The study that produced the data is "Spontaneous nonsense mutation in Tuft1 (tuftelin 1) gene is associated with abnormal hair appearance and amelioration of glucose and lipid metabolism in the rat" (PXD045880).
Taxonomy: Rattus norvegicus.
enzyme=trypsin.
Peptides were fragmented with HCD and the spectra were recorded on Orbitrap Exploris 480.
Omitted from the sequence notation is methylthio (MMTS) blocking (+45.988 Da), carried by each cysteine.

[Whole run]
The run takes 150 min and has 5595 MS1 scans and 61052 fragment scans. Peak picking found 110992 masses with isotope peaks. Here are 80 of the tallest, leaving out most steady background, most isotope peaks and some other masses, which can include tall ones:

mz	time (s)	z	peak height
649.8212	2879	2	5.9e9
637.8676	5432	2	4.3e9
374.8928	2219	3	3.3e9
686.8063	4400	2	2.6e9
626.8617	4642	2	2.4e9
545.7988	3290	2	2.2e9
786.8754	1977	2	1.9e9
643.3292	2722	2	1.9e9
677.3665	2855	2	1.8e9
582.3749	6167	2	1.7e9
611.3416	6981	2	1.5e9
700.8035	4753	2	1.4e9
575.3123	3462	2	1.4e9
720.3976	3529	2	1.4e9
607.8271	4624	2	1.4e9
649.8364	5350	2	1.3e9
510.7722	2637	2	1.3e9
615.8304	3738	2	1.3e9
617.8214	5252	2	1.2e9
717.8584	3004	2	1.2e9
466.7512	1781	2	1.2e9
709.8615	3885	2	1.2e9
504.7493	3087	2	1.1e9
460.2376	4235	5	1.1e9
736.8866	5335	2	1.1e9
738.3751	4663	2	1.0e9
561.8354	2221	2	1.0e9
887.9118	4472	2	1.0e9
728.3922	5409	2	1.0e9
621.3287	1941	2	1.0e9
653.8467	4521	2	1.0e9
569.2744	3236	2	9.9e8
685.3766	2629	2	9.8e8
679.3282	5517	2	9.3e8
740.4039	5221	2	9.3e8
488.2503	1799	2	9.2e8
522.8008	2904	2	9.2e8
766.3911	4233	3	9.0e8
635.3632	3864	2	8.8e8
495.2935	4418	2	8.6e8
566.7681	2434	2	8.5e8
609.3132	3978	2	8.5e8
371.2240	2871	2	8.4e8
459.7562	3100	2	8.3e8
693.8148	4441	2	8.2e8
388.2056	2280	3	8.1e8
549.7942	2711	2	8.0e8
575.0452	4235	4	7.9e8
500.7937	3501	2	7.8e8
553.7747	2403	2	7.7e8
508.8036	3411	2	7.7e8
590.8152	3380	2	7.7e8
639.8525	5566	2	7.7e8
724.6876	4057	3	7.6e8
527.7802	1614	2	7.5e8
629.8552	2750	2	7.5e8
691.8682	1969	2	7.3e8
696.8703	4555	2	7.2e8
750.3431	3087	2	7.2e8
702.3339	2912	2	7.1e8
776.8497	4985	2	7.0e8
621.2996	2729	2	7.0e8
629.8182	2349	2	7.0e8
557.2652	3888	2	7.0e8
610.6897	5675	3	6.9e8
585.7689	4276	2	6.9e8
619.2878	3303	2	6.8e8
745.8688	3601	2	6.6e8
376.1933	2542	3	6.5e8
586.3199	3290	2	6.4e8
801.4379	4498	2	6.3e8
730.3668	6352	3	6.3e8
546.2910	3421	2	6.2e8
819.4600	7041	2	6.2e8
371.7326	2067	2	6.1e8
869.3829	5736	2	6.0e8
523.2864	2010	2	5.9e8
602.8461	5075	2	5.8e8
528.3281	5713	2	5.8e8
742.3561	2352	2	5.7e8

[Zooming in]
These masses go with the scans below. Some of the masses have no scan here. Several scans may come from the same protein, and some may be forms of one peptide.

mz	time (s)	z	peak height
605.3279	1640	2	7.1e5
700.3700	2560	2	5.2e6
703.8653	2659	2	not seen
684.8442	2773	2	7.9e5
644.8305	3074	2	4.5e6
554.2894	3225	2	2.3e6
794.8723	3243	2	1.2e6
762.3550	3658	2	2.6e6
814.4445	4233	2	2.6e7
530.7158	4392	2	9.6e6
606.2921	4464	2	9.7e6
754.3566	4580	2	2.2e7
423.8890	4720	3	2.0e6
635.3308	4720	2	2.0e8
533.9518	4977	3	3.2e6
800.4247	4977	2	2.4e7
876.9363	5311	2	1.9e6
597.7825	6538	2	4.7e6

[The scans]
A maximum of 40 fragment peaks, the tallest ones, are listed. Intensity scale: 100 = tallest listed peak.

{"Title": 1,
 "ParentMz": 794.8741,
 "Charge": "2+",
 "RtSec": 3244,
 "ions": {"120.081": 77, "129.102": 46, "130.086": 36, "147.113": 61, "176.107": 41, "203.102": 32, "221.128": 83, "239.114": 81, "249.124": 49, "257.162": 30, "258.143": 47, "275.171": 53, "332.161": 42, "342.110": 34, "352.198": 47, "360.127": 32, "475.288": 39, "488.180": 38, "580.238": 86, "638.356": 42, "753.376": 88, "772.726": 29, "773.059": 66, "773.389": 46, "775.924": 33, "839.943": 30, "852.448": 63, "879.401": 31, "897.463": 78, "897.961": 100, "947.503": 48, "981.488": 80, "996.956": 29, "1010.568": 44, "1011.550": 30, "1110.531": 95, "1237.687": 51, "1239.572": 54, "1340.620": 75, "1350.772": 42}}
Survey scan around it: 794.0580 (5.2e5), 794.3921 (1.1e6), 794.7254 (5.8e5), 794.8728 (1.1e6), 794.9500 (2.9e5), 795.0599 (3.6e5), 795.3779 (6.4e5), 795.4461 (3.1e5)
Fragment annotation: 120.081 immonium F, 129.102 y1-H2O, 130.086 y1-NH3, 147.113 y1, 203.102 int. TT, 221.128 a2, 249.124 b2, 257.162 y2-H2O, 258.143 y2-NH3, 275.171 y2, 332.161 b3-H2O, 475.288 y4, 638.356 y5, 753.376 y6, 852.448 y7, 981.488 y8, 1110.531 y9, 1239.572 y10, 1340.620 y11
Putative IDs: {"FTTEEEVDYTVQK": "almost certain, 99%"}
Protein: Cysteine desulfurase (Nfs1, Q99P39)

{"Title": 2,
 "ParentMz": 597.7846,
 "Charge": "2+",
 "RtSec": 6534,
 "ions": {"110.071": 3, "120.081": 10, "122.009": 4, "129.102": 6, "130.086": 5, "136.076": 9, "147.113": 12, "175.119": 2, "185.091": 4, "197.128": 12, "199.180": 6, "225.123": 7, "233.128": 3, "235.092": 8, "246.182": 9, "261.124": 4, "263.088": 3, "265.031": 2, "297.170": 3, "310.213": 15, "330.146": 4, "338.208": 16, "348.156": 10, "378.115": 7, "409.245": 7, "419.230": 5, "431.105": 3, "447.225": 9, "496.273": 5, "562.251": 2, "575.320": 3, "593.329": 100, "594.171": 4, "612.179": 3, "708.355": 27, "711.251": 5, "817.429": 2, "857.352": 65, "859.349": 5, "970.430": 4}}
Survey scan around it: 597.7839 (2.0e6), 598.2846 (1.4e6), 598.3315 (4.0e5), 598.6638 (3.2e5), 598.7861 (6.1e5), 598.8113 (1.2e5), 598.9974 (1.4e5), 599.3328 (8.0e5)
Fragment annotation: 129.102 y1-H2O, 130.086 y1-NH3, 136.076 immonium Y, 147.113 y1, 185.091 int. PS, 197.128 a2, 225.123 b2, 235.092 int. IC-CO, 246.182 y2, 263.088 int. IC, 265.031 int. CD, 297.170 y5²⁺, 310.213 a3, 330.146 int. PSY-H2O, 338.208 b3, 348.156 int. PSY, 378.115 int. ICD, 409.245 y3, 447.225 int. PSYV, 496.273 y4, 575.320 y5-H2O, 593.329 y5, 708.355 y6, 857.352 y7, 970.430 y8
Putative IDs: {"(-17.03)-QLICDPSYVK": "almost certain, 99%"}
Protein: Rab GDP dissociation inhibitor beta (Gdi2, P50399)

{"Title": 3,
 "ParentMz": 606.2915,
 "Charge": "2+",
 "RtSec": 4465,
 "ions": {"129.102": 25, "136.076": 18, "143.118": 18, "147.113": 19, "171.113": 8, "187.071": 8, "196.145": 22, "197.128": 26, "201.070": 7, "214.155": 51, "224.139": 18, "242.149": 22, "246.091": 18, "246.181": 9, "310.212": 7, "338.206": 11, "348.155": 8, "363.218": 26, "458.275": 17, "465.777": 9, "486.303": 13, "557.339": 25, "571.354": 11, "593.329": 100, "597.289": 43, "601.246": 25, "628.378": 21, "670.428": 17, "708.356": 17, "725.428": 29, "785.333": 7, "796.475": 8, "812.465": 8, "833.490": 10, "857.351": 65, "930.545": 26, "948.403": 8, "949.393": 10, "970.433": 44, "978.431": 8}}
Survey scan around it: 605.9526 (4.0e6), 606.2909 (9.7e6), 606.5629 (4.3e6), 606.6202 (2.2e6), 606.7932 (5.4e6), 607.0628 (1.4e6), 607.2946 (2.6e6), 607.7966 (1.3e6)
Compared with scan 2, the neutral mass is about 17.01 Da heavier. The peaks in common include scan 2's y1, y2, y5, y6, y7 and y8.
Fragment annotation: 129.102 y1-H2O, 136.076 immonium Y, 147.113 y1, 214.155 a2, 224.139 b2-H2O, 242.149 b2, 246.181 y2, 338.206 b3-NH3, 348.155 int. PSY, 593.329 y5, 597.289 p-H2O²⁺, 601.246 b5-H2O, 708.356 y6, 785.333 b7-H2O, 857.351 y7, 948.403 b8-H2O, 970.433 y8
Putative IDs: {"QLICDPSYVK": "almost certain, 99%"}
Protein: Rab GDP dissociation inhibitor beta (Gdi2, P50399)
Probably mixed in: GLCSGPGAGEESPAATLPR (3+), giving 171.113 b2, 486.303 y4, 557.339 y5, 628.378 y6, 725.428 y7, 812.465 y8

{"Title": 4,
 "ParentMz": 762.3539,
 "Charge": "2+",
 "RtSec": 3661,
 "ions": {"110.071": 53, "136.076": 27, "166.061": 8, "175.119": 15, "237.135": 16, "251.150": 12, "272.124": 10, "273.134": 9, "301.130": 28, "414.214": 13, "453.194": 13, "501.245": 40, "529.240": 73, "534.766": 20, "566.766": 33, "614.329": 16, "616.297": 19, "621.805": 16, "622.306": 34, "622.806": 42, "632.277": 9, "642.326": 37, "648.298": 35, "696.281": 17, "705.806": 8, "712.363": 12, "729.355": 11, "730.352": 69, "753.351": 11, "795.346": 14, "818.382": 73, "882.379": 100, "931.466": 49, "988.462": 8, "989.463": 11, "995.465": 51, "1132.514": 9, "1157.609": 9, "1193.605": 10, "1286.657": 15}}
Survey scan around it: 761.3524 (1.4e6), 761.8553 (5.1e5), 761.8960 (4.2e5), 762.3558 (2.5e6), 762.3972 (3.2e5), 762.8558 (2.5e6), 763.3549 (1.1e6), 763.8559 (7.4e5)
Fragment annotation: 110.071 immonium H, 136.076 immonium Y, 175.119 y1, 251.150 int. HI, 273.134 int. YH-CO, 301.130 int. YH, 414.214 int. YHI, 453.194 y3, 501.245 a4, 529.240 b4, 534.766 y9-CH4SO²⁺, 566.766 y9²⁺, 614.329 a5, 616.297 y10-CH4SO²⁺, 632.277 y5-CH4SO, 642.326 b5, 648.298 y10²⁺, 696.281 y5, 705.806 y11²⁺, 729.355 b6, 730.352 p-CH4SO²⁺, 753.351 p-H2O²⁺, 795.346 y6, 818.382 y7-CH4SO, 882.379 y7, 931.466 y8-CH4SO, 995.465 y8, 1132.514 y9
Putative IDs: {"LDYHISVQDM(+15.99)MR": "about even, 55%", "LDYHISVQDMM(+15.99)R": "about even, 45%"}
The doubt is over which residue is modified.
Protein: ATP synthase peripheral stalk subunit b, mitochondrial (Atp5pb, P19511)

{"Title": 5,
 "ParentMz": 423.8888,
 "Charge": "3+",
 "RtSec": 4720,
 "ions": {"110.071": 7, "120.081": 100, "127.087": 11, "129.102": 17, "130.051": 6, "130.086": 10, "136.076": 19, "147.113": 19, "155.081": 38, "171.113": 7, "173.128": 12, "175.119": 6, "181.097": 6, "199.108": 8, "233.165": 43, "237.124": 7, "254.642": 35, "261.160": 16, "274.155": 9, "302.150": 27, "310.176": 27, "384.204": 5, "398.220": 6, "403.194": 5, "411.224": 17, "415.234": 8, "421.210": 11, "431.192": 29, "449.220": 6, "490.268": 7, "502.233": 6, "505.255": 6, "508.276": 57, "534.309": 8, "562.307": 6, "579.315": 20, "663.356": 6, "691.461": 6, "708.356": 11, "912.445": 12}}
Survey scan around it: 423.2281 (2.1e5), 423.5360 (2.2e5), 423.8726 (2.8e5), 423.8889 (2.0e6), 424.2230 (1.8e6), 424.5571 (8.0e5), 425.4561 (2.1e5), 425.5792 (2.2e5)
Fragment annotation: 120.081 immonium F, 127.087 int. PG-CO, 129.102 y1-H2O, 130.086 y1-NH3, 136.076 immonium Y, 147.113 y1, 155.081 int. PG, 171.113 int. PT-CO, 181.097 int. PT-H2O, 199.108 int. PT, 233.165 a2, 254.642 y4²⁺, 261.160 b2, 302.150 int. PGF, 310.176 y2, 411.224 y3, 415.234 b4, 431.192 int. PGFE, 490.268 y4-H2O, 502.233 int. PGFEA, 505.255 y9²⁺, 508.276 y4, 534.309 a5, 562.307 b5, 579.315 y5, 708.356 y6, 912.445 y8
Putative IDs: {"FLPGFEAPTYK": "almost certain, 99%"}
Protein: 4-hydroxyphenylpyruvate dioxygenase (Hpd, P32755)

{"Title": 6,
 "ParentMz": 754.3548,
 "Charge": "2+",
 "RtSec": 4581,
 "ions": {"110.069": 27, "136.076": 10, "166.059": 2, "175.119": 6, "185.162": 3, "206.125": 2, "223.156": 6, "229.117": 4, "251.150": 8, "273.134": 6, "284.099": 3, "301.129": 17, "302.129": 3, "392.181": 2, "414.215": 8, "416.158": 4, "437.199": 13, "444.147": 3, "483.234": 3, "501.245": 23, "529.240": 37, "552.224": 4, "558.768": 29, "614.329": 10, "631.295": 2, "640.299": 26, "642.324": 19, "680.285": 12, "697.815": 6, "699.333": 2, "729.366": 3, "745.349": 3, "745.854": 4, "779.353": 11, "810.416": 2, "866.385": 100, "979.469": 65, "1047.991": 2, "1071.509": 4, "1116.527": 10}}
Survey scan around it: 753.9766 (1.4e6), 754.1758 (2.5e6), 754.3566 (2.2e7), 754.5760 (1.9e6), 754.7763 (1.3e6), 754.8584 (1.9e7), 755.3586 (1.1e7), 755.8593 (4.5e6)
Fragment annotation: 110.069 immonium H, 136.076 immonium Y, 175.119 y1, 223.156 int. HI-CO, 229.117 b2, 251.150 int. HI, 273.134 int. YH-CO, 301.129 int. YH, 392.181 b3, 414.215 int. YHI, 416.158 int. DYH, 437.199 y3, 501.245 a4, 529.240 b4, 552.224 y4, 558.768 y9²⁺, 614.329 a5, 631.295 y10-H2O²⁺, 640.299 y10²⁺, 642.324 b5, 680.285 y5, 697.815 y11²⁺, 745.349 p-H2O²⁺, 745.854 p-H2O²⁺ iso1, 779.353 y6, 810.416 b7-H2O, 866.385 y7, 979.469 y8, 1071.509 b9, 1116.527 y9
Putative IDs: {"LDYHISVQDMMR": "almost certain, 99%"}
Protein: ATP synthase peripheral stalk subunit b, mitochondrial (Atp5pb, P19511)

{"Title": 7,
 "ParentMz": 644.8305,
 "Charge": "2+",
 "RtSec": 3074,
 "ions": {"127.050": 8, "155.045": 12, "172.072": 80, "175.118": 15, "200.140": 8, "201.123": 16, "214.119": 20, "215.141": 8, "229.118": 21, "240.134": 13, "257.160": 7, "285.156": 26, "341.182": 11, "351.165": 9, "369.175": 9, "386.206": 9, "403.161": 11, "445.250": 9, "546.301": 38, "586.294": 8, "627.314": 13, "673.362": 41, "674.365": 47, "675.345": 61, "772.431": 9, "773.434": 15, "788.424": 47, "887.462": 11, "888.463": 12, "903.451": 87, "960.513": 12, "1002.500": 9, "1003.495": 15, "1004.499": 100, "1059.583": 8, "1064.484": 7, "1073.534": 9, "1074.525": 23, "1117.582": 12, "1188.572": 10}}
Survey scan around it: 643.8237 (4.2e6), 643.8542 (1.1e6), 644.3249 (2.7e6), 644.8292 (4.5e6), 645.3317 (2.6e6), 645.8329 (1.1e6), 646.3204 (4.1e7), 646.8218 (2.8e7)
Fragment annotation: 155.045 b2-NH3, 172.072 b2, 175.118 y1, 201.123 int. DL-CO, 215.141 int. LT, 229.118 int. DL, 257.160 a3, 285.156 b3, 369.175 b4-NH3, 386.206 b4, 445.250 y4, 546.301 y5, 675.345 y6, 788.424 y7, 903.451 y8, 1004.499 y9, 1117.582 y10
Putative IDs: {"GNLTDLETNGVR": "almost certain, 99%"}
Protein: 4-hydroxyphenylpyruvate dioxygenase (Hpd, P32755)

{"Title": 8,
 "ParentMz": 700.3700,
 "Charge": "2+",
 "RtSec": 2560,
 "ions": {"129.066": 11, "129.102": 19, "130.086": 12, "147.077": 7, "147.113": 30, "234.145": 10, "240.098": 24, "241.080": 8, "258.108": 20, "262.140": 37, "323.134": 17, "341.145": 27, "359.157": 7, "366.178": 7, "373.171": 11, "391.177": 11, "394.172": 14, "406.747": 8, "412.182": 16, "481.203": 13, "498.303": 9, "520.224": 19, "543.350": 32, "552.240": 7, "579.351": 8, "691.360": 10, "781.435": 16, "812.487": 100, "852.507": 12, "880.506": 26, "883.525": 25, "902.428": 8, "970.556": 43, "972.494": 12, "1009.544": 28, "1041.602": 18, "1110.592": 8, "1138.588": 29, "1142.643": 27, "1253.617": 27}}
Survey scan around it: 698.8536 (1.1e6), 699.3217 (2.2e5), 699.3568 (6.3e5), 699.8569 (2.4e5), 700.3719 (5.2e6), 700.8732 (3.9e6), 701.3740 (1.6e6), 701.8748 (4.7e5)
Fragment annotation: 129.102 y1-H2O, 130.086 y1-NH3, 147.113 y1, 262.140 y2, 373.171 y3-H2O, 498.303 b4, 520.224 y4, 691.360 p-H2O²⁺, 781.435 b6, 852.507 a7, 880.506 b7, 902.428 y7, 1009.544 b8, 1110.592 a9, 1138.588 b9, 1253.617 b10
Putative IDs: {"IVREPWVEEDK": "highly likely, 95%"}
Protein: 4-hydroxyphenylpyruvate dioxygenase (Hpd, P32755)
Probably mixed in: EQTASAPATPLVSK (2+), giving 234.145 y2, 258.108 b2, 359.157 b3, 543.350 y5, 812.487 y8, 883.525 y9, 970.556 y10, 1142.643 y12

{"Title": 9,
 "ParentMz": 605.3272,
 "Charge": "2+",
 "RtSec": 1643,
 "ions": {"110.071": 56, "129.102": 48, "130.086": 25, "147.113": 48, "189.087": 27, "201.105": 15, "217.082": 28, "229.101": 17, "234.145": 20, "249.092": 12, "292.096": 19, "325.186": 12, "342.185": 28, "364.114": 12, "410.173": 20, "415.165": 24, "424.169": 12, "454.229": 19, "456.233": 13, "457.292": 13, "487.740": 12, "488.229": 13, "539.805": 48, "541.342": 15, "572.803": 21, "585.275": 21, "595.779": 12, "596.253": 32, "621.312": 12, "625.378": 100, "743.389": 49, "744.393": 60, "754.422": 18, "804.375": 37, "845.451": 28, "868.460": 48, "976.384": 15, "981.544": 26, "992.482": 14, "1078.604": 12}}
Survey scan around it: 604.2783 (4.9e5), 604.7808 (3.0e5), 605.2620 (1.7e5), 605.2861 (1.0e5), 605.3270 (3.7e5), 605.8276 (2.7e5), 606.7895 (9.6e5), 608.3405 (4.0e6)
Fragment annotation: 129.102 y1-H2O, 130.086 y1-NH3, 147.113 y1, 201.105 a2, 229.101 b2, 325.186 int. PIN, 342.185 b3, 454.229 int. PINE, 456.233 b4, 457.292 y4, 539.805 y10²⁺, 585.275 b5, 625.378 y6, 754.422 y7, 868.460 y8, 981.544 y9, 1078.604 y10
Putative IDs: {"MPINEPAPGRK": "almost certain, 99%"}
Protein: 4-hydroxyphenylpyruvate dioxygenase (Hpd, P32755)

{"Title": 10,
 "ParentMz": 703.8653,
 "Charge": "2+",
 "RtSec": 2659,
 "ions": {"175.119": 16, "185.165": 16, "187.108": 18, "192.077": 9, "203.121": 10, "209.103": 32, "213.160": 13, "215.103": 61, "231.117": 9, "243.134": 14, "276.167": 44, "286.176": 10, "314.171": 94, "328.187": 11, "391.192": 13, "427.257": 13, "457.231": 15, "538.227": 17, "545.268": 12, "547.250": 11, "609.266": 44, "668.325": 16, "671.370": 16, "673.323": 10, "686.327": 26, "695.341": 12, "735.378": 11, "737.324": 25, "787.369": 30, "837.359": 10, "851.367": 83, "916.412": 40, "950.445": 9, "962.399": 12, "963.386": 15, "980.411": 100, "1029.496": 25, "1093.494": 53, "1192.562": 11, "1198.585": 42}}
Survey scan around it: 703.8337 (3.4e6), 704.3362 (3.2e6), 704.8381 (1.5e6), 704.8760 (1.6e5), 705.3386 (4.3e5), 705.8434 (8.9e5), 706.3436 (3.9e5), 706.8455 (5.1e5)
Fragment annotation: 175.119 y1, 187.108 b2, 276.167 y2, 545.268 b5, 673.323 b6, 695.341 p-NH3²⁺, 787.369 b7, 916.412 b8
Putative IDs: {"SVTWAQNEKSTR": "less likely, 35%"}
Protein: Metabotropic glutamate receptor 5 (Grm5, P31424), if the peptide is right

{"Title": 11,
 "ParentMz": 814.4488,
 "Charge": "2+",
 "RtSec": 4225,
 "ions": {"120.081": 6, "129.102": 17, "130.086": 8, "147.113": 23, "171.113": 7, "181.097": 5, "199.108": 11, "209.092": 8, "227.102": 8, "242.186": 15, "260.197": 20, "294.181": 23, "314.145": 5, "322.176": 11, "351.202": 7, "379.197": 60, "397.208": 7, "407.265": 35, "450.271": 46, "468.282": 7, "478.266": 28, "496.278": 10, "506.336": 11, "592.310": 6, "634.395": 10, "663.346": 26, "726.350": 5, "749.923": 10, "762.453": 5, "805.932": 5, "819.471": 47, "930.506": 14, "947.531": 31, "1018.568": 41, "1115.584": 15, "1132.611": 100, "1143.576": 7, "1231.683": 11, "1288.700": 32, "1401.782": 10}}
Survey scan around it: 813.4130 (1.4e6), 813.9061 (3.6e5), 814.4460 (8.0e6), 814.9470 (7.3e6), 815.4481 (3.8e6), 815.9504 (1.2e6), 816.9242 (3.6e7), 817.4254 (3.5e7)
Fragment annotation: 120.081 immonium F, 129.102 y1-H2O, 130.086 y1-NH3, 147.113 y1, 171.113 int. LG, 199.108 a2, 209.092 b2-H2O, 227.102 b2, 242.186 y2-H2O, 260.197 y2, 314.145 int. NAQ, 322.176 b3-H2O, 379.197 b4-H2O, 397.208 b4, 407.265 y3, 468.282 a5, 478.266 b5-H2O, 496.278 b5, 506.336 y4, 592.310 b6-H2O, 634.395 y5, 663.346 b7-H2O, 749.923 y14²⁺, 762.453 y6, 805.932 p-NH3²⁺, 819.471 y7, 930.506 y8-NH3, 947.531 y8, 1018.568 y9, 1115.584 y10-NH3, 1132.611 y10, 1231.683 y11, 1288.700 y12, 1401.782 y13
Putative IDs: {"EPLGVNAQGQQVFLK": "almost certain, 99%"}
Protein: Cytoplasmic aconitate hydratase (Aco1, Q63270)

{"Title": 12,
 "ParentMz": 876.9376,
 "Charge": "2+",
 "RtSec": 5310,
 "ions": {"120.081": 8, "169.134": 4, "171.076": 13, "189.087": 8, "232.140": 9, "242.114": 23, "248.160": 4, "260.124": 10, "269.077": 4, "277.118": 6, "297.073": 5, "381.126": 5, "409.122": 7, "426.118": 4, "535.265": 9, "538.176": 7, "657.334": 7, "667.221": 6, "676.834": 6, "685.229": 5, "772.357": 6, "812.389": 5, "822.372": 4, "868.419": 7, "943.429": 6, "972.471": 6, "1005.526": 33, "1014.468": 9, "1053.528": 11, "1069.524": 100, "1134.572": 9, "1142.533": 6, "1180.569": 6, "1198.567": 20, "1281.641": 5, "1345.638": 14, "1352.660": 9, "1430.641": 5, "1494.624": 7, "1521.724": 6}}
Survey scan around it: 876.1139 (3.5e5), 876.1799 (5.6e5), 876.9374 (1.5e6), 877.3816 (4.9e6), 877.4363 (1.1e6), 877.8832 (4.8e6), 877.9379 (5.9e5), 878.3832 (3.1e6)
Fragment annotation: 232.140 y2, 676.834 y13²⁺, 812.389 y8, 868.419 p-NH3²⁺, 943.429 y9, 1014.468 y10, 1142.533 y11, 1352.660 y13, 1521.724 b15
Putative IDs: {"ELASPLQAMSSYTAAGR": "highly likely, 90%"}
Protein: Neurolysin, mitochondrial (Nln, P42676)
Probably mixed in: TSACFEPSLDYM(+15.99)VTK (2+), giving 189.087 b2, 248.160 y2, 260.124 b3, 409.122 b4, 685.229 b6, 772.357 y6, 972.471 y8, 1069.524 y9, 1198.567 y10, 1345.638 y11, 1494.624 y12

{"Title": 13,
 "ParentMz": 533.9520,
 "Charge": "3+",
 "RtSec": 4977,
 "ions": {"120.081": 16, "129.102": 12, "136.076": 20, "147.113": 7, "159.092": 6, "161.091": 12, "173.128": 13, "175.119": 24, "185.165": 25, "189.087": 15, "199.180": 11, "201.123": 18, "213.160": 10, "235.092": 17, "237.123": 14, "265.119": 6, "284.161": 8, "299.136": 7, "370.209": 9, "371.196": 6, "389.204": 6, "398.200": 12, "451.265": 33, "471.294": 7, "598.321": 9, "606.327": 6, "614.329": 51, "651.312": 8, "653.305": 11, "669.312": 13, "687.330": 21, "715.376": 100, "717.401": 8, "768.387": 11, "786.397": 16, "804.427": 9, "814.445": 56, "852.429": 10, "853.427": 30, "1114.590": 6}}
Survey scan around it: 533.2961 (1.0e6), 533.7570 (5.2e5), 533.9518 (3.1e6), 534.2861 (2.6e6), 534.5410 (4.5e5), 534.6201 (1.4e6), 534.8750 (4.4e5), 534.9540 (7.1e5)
Fragment annotation: 136.076 immonium Y, 161.091 a2, 173.128 int. SL-CO, 175.119 y1, 189.087 b2, 201.123 int. SL, 237.123 int. TY-CO, 265.119 int. TY, 284.161 b3-H2O, 299.136 int. PGSG, 371.196 b4-H2O, 389.204 b4, 451.265 y3, 606.327 y11²⁺, 614.329 y4, 687.330 b8, 715.376 y5, 768.387 b9-H2O, 786.397 b9, 814.445 y6, 1114.590 y10
Putative IDs: {"TSLSPGSGVVTYYLR": "almost certain, 99%"}
Protein: Cytoplasmic aconitate hydratase (Aco1, Q63270)

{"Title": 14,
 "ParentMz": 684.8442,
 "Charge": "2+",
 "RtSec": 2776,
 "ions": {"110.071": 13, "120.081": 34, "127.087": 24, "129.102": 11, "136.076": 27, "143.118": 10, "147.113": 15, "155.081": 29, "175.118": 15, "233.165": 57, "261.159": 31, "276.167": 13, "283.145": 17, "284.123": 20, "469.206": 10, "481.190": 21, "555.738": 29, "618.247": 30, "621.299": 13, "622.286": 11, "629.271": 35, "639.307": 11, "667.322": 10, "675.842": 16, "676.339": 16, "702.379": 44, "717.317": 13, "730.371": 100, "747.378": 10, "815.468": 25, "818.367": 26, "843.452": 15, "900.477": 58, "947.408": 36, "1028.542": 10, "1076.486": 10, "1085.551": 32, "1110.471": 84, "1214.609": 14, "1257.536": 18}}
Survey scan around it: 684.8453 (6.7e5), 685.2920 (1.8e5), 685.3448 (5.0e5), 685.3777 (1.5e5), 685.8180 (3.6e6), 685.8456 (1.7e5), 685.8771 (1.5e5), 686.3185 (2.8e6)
Fragment annotation: 127.087 a2, 155.081 b2, 175.118 y1, 276.167 y2, 284.123 b3, 469.206 b5, 621.299 b7-H2O, 622.286 b7-NH3, 639.307 b7, 675.842 p-H2O²⁺, 676.339 p-H2O²⁺ iso1, 730.371 y6, 843.452 y7, 900.477 y8, 1028.542 y9, 1076.486 b11-NH3, 1085.551 y10, 1214.609 y11
Putative IDs: {"GPEGQGLPEVETR": "almost certain, 99%"}
Protein: Coiled-coil domain-containing protein 93 (Ccdc93, Q5BJT7)
Probably mixed in: IFYETVHGQCK (2+), giving 147.113 y1, 261.159 b2, 481.190 y4, 618.247 y5, 717.317 y6, 818.367 y7, 947.408 y8, 1110.471 y9, 1257.536 y10

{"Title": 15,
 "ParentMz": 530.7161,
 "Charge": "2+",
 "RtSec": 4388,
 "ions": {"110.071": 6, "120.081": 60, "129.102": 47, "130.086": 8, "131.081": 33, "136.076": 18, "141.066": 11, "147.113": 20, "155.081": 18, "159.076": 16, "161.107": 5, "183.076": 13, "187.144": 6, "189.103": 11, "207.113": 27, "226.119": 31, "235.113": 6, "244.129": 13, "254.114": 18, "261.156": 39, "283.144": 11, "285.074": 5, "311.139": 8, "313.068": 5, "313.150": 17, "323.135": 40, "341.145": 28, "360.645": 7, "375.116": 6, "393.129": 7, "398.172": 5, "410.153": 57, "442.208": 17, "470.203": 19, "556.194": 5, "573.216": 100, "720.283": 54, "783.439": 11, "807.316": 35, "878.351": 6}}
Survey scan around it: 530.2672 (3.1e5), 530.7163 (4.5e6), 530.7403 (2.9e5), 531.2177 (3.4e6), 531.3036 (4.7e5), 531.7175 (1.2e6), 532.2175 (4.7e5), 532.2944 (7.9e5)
Fragment annotation: 120.081 immonium F, 129.102 y1-H2O, 130.086 y1-NH3, 131.081 int. AS-CO, 136.076 immonium Y, 141.066 int. AS-H2O, 147.113 y1, 155.081 a2, 159.076 int. AS, 183.076 b2, 226.119 a3, 244.129 y2-NH3, 254.114 b3, 261.156 y2, 283.144 int. FY-CO, 285.074 int. YC-CO, 311.139 int. FY, 313.068 int. YC, 313.150 a4, 323.135 b4-H2O, 341.145 b4, 360.645 y5²⁺, 393.129 y3-NH3, 398.172 int. SFY, 410.153 y3, 470.203 b5-H2O, 556.194 y4-NH3, 573.216 y4, 720.283 y5, 807.316 y6, 878.351 y7
Putative IDs: {"(-17.03)-QAASFYCNK": "almost certain, 99%"}
Protein: 4-hydroxyphenylpyruvate dioxygenase (Hpd, P32755)

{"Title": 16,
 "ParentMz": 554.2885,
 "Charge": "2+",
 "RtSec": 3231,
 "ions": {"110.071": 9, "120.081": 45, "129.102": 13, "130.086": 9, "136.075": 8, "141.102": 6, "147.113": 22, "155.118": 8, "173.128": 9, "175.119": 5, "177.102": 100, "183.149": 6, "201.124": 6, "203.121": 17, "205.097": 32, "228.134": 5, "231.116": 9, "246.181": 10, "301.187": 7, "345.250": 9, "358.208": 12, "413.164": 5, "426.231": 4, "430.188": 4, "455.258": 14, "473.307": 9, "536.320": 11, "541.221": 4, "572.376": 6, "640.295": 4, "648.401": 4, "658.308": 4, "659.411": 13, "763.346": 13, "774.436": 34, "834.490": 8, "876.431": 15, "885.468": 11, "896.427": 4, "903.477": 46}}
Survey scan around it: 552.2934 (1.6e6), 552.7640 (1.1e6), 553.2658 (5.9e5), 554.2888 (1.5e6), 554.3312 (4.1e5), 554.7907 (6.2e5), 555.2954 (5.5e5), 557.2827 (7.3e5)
Fragment annotation: 120.081 immonium F, 129.102 y1-H2O, 130.086 y1-NH3, 147.113 y1, 177.102 a2, 205.097 b2, 228.134 int. VQ, 246.181 y2, 345.250 y3, 473.307 y4, 572.376 y5, 659.411 y6, 774.436 y7, 885.468 y8-H2O, 903.477 y8
Putative IDs: {"GFEDSVQVVK": "almost certain, 99%"}
Protein: Similar to human chromosome 5 open reading frame 15 (C10h5orf15, D3ZQ77)

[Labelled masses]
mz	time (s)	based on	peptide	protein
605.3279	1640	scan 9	MPINEPAPGRK	Hpd
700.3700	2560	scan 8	IVREPWVEEDK	Hpd
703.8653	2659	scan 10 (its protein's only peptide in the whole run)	SVTWAQNEKSTR (only a guess)	Grm5, if the peptide is right (rests on one peptide)
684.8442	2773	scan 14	GPEGQGLPEVETR	Ccdc93
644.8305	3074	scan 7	GNLTDLETNGVR	Hpd
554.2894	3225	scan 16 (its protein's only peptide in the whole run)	GFEDSVQVVK	C10h5orf15 (rests on one peptide)
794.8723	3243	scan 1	FTTEEEVDYTVQK	Nfs1
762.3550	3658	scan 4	LDYHISVQDM(+15.99)MR (site uncertain)	Atp5pb
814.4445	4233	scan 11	EPLGVNAQGQQVFLK	Aco1
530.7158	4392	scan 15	(-17.03)-QAASFYCNK	Hpd
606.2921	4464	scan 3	QLICDPSYVK	Gdi2
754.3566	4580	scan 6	LDYHISVQDMMR	Atp5pb
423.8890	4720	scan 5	FLPGFEAPTYK	Hpd
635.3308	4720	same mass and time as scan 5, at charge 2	FLPGFEAPTYK	Hpd
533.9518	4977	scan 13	TSLSPGSGVVTYYLR	Aco1
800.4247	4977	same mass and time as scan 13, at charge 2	TSLSPGSGVVTYYLR	Aco1
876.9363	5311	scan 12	ELASPLQAMSSYTAAGR	Nln
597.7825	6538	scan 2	(-17.03)-QLICDPSYVK	Gdi2

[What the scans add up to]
- Scans 5, 7, 8, 9 and 15: 5 peptides of 4-hydroxyphenylpyruvate dioxygenase (Hpd, P32755). These scans cover residues 31-39, 117-127, 156-166, 238-248 and 379-390 of its 393 residues.
- Scans 11 and 13: 2 peptides of Cytoplasmic aconitate hydratase (Aco1, Q63270). These scans cover residues 469-483 and 573-587 of its 889 residues.